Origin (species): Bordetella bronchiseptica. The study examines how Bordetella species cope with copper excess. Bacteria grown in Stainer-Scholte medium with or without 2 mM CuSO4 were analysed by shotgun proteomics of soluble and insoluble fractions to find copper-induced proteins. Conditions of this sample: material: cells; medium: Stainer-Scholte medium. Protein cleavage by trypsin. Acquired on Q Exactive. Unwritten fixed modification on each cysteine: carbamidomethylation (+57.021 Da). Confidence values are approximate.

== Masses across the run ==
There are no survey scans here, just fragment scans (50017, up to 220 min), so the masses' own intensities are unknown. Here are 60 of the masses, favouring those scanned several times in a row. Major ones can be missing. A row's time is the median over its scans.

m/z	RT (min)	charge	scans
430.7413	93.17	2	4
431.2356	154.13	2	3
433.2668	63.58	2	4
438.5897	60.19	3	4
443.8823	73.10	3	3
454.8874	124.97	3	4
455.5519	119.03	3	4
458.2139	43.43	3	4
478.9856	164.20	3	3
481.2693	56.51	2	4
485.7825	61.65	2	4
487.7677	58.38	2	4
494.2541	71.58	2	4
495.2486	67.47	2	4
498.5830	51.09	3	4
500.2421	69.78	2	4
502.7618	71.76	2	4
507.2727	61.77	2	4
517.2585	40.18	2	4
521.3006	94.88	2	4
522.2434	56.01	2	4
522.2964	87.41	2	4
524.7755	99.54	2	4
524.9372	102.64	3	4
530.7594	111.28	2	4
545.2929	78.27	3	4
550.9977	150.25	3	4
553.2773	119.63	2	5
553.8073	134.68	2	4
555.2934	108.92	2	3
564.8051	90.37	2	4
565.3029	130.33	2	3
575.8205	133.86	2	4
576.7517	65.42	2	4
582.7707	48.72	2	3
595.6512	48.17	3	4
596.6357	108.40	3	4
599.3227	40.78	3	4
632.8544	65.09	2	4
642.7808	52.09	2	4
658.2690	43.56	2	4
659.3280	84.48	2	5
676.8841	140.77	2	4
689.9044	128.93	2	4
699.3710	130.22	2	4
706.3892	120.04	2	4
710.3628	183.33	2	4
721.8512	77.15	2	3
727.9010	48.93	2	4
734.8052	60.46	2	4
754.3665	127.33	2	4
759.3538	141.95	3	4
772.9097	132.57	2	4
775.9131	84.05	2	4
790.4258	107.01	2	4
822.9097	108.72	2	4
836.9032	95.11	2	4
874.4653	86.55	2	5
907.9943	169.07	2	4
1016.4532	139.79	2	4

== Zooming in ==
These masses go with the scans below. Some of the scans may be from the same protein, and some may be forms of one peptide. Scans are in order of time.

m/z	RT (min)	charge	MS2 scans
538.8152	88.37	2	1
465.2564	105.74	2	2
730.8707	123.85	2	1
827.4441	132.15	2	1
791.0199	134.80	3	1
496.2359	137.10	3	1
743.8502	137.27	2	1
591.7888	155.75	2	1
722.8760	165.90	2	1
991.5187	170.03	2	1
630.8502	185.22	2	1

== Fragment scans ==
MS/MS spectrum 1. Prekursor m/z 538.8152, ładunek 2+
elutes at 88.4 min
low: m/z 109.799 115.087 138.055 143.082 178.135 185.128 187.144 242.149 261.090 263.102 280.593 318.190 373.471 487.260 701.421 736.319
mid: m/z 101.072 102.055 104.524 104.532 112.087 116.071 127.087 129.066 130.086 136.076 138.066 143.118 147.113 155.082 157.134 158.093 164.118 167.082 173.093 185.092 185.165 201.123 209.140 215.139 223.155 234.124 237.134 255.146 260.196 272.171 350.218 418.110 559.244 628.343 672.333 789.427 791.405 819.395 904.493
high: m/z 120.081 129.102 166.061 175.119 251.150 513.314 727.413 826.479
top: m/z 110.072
Annotation:
175.119  y1
272.171  y2
513.314  y4
628.343  y5
727.413  y6
826.479  y7
251.150  b2
350.218  b3
158.093  y1-NH3
255.146  y2-NH3
223.155  a2
209.140  int(HV-CO)
237.134  int(HV)
242.149  int(QL)
101.072  Imm-Q
110.072  Imm-H
112.087  Imm-R-NH3
Potential peptides:
* IHVVDQLPR | 99%
Source protein: Malonyl-CoA synthase (L490_3206, A0ABR4R9R2)

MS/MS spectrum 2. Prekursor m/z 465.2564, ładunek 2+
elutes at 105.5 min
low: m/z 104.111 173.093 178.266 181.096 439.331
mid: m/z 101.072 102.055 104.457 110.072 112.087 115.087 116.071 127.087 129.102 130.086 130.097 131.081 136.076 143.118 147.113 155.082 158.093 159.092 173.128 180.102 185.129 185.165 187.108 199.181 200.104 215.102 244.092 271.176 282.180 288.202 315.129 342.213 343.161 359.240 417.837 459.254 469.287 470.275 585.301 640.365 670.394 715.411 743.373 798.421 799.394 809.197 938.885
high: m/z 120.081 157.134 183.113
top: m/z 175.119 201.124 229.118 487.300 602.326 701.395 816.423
Annotation:
175.119  y1
288.202  y2
359.240  y3
487.300  y4
602.326  y5
701.395  y6
816.423  y7
229.118  b2
158.093  y1-NH3
271.176  y2-NH3
342.213  y3-NH3
469.287  y4-H2O
470.275  y4-NH3
585.301  y5-NH3
799.394  y7-NH3
201.124  a2
157.134  int(AL-CO)
185.129  int(AL)
187.108  int(DV-CO)
200.104  int(QA)
215.102  int(DV)
244.092  int(DQ)
315.129  int(DQA)
343.161  int(VDQ)
101.072  Imm-Q
112.087  Imm-R-NH3
Potential peptides:
* LDVDQALR | 99%
Source protein: Malonyl-CoA synthase (L490_3206, A0ABR4R9R2)

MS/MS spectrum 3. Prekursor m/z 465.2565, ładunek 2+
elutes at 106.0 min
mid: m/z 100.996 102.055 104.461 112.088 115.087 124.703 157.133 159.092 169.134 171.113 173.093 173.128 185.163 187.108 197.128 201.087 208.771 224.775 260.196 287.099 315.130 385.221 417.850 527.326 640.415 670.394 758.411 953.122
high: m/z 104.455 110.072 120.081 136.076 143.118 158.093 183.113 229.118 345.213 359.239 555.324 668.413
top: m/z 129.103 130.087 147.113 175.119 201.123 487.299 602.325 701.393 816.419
The same precursor as scan 2. Recurring here: scan 2's b2, y1, y3, y4, y5, y6 and y7.
Annotation:
175.119  y1
359.239  y3
487.299  y4
602.325  y5
701.393  y6
816.419  y7
229.118  b2
158.093  y1-NH3
201.123  a2
315.130  int(DQA)
112.088  Imm-R-NH3
Potential peptides:
* LDVDQALR | 99%
Source protein: Malonyl-CoA synthase (L490_3206, A0ABR4R9R2)

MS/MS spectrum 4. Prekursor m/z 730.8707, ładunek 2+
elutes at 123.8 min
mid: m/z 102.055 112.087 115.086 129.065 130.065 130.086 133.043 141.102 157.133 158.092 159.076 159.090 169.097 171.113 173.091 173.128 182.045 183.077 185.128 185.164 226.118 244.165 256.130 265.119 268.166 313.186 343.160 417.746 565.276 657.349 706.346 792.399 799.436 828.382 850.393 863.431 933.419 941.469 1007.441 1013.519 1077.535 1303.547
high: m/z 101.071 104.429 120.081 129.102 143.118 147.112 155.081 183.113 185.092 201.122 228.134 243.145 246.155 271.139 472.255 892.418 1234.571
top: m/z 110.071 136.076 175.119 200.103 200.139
Annotation:
147.112  y1
792.399  y7
863.431  y8
1077.535  y10
129.065  b2
200.103  b3
271.139  b4
129.102  y1-H2O
130.086  y1-NH3
1013.519  y10-CH4SO
101.071  a2
243.145  a4
Potential peptides:
* AGAAIDVAAM(ox)QADLK | 99%
Source protein: Malonyl-CoA synthase (L490_3206, A0ABR4R9R2)
Probably co-isolated: NINLDGEAYPEAR, 2+, precursor 731.35. Ions: y1 175.119, b2 228.134, y2 246.155, y4 472.255, y6 706.346, y8 892.418, y9 1007.441, y11 1234.571

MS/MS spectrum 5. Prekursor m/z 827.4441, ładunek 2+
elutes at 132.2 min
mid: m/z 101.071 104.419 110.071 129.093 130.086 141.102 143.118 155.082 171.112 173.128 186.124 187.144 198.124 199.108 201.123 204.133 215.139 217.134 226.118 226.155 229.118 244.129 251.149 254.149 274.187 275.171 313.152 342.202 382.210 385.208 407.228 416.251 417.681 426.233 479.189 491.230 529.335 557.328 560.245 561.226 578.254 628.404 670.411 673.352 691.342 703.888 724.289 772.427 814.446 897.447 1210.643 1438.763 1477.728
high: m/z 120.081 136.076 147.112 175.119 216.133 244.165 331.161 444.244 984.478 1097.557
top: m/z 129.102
Annotation:
147.112  y1
244.165  y2
407.228  y3
897.447  y8
984.478  y9
1097.557  y10
1210.643  y11
1438.763  y13
216.133  b2
331.161  b3
444.244  b4
557.328  b5
670.411  b6
129.102  y1-H2O
130.086  y1-NH3
226.155  y2-H2O
198.124  b2-H2O
199.108  b2-NH3
313.152  b3-H2O
426.233  b4-H2O
416.251  a4
529.335  a5
173.128  int(IS-CO)
201.123  int(IS)
229.118  int(DL)
244.129  int(KD)
342.202  int(DLI)
136.076  Imm-Y
Potential peptides:
* SKDLIISGGYNVYPK | 99%
Source protein: Malonyl-CoA synthase (L490_3206, A0ABR4R9R2)

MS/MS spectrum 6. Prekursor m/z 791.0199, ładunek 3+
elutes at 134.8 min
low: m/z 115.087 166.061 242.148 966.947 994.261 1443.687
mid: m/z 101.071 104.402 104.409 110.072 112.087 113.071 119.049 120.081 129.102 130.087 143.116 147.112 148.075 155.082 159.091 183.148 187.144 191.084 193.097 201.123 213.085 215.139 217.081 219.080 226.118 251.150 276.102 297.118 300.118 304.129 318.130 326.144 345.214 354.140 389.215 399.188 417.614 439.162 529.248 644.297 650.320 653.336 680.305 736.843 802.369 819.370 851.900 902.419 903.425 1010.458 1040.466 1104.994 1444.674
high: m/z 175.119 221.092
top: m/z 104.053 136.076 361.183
Annotation:
175.119  y1
361.183  y3
644.297  y6
529.248  y9++
680.305  y12++
736.843  y13++
802.369  y14++
851.900  y15++
902.419  y16++
966.947  y17++
1010.458  y18++
221.092  b2
439.162  b4
1040.466  y9-NH3
193.097  a2
187.144  int(LT-CO)
191.084  int(MS-CO)
201.123  int(TV)
215.139  int(LT)
217.081  int(SE)
219.080  int(MS)
276.102  int(GMS)
300.118  int(SET-H2O)
318.130  int(SET)
104.053  Imm-M
112.087  Imm-R-NH3
136.076  Imm-Y
Potential peptides:
* YGMSETVMLTSNPCRPADGER | 99%
Source protein: Malonyl-CoA synthase (L490_3206, A0ABR4R9R2)

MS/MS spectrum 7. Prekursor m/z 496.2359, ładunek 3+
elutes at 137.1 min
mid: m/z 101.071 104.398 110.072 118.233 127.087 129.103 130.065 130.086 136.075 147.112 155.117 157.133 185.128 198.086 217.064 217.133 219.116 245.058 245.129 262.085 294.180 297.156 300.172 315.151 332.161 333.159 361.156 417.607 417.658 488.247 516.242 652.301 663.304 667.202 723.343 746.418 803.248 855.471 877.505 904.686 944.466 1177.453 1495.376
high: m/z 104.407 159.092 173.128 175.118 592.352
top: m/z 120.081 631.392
Annotation:
147.112  y1
294.180  y2
652.301  y5
723.343  y6
516.242  b4
663.304  b5
332.161  b5++
129.103  y1-H2O
130.086  y1-NH3
488.247  a4
120.081  Imm-F
159.092  Imm-W
Potential peptides:
* TREEFTADGWFK | 99%
Source protein: Malonyl-CoA synthase (L490_3206, A0ABR4R9R2)

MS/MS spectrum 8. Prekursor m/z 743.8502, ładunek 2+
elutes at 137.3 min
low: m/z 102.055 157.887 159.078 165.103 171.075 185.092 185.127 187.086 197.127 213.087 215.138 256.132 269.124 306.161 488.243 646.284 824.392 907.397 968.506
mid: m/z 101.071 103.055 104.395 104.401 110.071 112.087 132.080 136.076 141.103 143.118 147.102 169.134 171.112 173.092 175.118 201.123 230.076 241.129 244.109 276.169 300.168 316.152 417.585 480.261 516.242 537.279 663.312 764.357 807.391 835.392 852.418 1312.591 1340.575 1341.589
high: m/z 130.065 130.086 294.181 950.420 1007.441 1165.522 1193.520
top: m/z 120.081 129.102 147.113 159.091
Same neutral mass as scan 7, at another charge and at about the same time. Shared peaks include scan 7's b4, b5, y1 and y2.
Annotation:
147.113  y1
294.181  y2
480.261  y3
537.279  y4
824.392  y7
516.242  b4
663.312  b5
764.357  b6
835.392  b7
950.420  b8
1007.441  b9
1193.520  b10
129.102  y1-H2O
130.086  y1-NH3
276.169  y2-H2O
241.129  b2-NH3
646.284  b5-NH3
488.243  a4
1165.522  a10
173.092  int(TA)
244.109  int(GW)
102.055  Imm-E
112.087  Imm-R-NH3
120.081  Imm-F
159.091  Imm-W
Potential peptides:
* TREEFTADGWFK | 99%
Source protein: Malonyl-CoA synthase (L490_3206, A0ABR4R9R2)

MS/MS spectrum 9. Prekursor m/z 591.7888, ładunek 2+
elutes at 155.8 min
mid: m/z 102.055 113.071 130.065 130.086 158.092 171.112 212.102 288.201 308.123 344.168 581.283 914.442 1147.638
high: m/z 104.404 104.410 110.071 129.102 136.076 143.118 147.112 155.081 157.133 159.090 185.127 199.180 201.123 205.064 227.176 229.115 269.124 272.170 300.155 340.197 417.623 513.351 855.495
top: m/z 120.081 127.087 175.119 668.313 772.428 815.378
Annotation:
175.119  y1
581.283  y4
668.313  y5
815.378  y6
914.442  y7
155.081  b2
269.124  b3
158.092  y1-NH3
344.168  y2-NH3
127.087  a2
212.102  int(PN)
308.123  int(SGY)
120.081  Imm-F
136.076  Imm-Y
159.090  Imm-W
Potential peptides:
* GPNVFSGYWR | 99%
Source protein: Malonyl-CoA synthase (L490_3206, A0ABR4R9R2)

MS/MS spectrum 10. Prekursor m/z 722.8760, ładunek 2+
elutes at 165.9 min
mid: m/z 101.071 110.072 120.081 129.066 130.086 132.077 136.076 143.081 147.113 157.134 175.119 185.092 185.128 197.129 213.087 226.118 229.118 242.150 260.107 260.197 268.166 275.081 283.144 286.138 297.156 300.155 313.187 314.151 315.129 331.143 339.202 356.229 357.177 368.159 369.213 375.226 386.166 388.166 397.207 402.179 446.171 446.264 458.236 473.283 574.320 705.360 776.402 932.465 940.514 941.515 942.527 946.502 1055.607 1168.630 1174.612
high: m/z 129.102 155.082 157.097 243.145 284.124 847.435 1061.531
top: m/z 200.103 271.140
Compared with scan 4, the neutral mass is about 15.99 Da lighter. The peaks in common include that scan's b2, b3, b4 and y1. Moved by the same mass: scan 4's y7 to 776.402, y8 to 847.435, y10 to 1061.531.
Annotation:
147.113  y1
260.197  y2
375.226  y3
446.264  y4
574.320  y5
705.360  y6
776.402  y7
847.435  y8
946.502  y9
1061.531  y10
1174.612  y11
129.066  b2
200.103  b3
271.140  b4
129.102  y1-H2O
130.086  y1-NH3
101.071  a2
243.145  a4
242.150  int(VAA)
286.138  int(DVA)
300.155  int(AID)
313.187  int(GAAI)
315.129  int(QAD)
331.143  int(AMQ)
357.177  int(DVAA)
402.179  int(AAMQ)
446.171  int(MQAD)
Potential peptides:
* AGAAIDVAAMQADLK | 99%
Source protein: Malonyl-CoA synthase (L490_3206, A0ABR4R9R2)

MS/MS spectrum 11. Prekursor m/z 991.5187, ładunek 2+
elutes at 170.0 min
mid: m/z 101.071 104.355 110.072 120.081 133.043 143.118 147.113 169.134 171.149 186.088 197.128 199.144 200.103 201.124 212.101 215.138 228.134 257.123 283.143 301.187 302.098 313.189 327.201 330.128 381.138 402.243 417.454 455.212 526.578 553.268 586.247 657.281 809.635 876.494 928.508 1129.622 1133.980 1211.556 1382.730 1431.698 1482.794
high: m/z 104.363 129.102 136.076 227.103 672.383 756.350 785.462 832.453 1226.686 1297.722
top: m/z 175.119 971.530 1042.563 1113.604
Annotation:
175.119  y1
402.243  y3
672.383  y6
785.462  y7
971.530  y9
1042.563  y10
1113.604  y11
1226.686  y12
1297.722  y13
1482.794  y15
199.144  b2
756.350  b8
171.149  a2
186.088  int(GQ)
200.103  int(QA)
228.134  int(VQ)
257.123  int(AGQ)
302.098  int(DDA)
313.189  int(QAL)
327.201  int(VQV)
330.128  int(VDD)
101.071  Imm-Q
Potential peptides:
* VVDDAGQALAAGEIGNVQVR | 99%
Source protein: Malonyl-CoA synthase (L490_3206, A0ABR4R9R2)

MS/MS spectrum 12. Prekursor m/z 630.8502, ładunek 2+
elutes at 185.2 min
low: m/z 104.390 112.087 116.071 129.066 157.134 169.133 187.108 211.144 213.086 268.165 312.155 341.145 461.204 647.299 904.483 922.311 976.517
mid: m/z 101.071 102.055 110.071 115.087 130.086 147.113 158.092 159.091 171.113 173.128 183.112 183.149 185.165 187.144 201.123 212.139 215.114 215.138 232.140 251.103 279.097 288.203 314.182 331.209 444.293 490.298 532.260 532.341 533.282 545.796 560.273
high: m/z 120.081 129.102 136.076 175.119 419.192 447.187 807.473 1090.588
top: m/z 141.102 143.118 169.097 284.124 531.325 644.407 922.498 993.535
Annotation:
175.119  y1
232.140  y2
331.209  y3
444.293  y4
531.325  y5
644.407  y6
807.473  y7
922.498  y8
993.535  y9
1090.588  y10
545.796  y10++
171.113  b2
268.165  b3
158.092  y1-NH3
215.114  y2-NH3
314.182  y3-NH3
904.483  y8-H2O
976.517  y9-NH3
143.118  a2
141.102  int(PA-CO)
169.097  int(PA)
173.128  int(LS-CO)
183.112  int(LS-H2O)
201.123  int(LS)
251.103  int(DY-CO)
279.097  int(DY)
284.124  int(PAD)
447.187  int(PADY)
560.273  int(PADYL)
647.299  int(PADYLS)
112.087  Imm-R-NH3
136.076  Imm-Y
Potential peptides:
* AVPADYLSIVGR | 99%
Source protein: Malonyl-CoA synthase (L490_3206, A0ABR4R9R2)

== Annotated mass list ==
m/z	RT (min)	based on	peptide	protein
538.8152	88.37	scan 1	IHVVDQLPR	Malonyl-CoA synthase (A0ABR4R9R2)
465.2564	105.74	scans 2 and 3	LDVDQALR	Malonyl-CoA synthase (A0ABR4R9R2)
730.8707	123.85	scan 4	AGAAIDVAAM(ox)QADLK	Malonyl-CoA synthase (A0ABR4R9R2)
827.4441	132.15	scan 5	SKDLIISGGYNVYPK	Malonyl-CoA synthase (A0ABR4R9R2)
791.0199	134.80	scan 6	YGMSETVMLTSNPCRPADGER	Malonyl-CoA synthase (A0ABR4R9R2)
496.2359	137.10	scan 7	TREEFTADGWFK	Malonyl-CoA synthase (A0ABR4R9R2)
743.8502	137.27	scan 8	TREEFTADGWFK	Malonyl-CoA synthase (A0ABR4R9R2)
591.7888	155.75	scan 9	GPNVFSGYWR	Malonyl-CoA synthase (A0ABR4R9R2)
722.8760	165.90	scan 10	AGAAIDVAAMQADLK	Malonyl-CoA synthase (A0ABR4R9R2)
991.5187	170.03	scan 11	VVDDAGQALAAGEIGNVQVR	Malonyl-CoA synthase (A0ABR4R9R2)
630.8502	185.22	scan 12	AVPADYLSIVGR	Malonyl-CoA synthase (A0ABR4R9R2)

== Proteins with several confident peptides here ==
- Scans 1, 2, 3, 4, 5, 6, 7, 8, 9, 10, 11 and 12: 9 peptides of Malonyl-CoA synthase (L490_3206, A0ABR4R9R2). These scans cover residues 233-240, 302-322, 338-367, 372-383, 398-424, 461-475 and 487-495 of its 513 residues.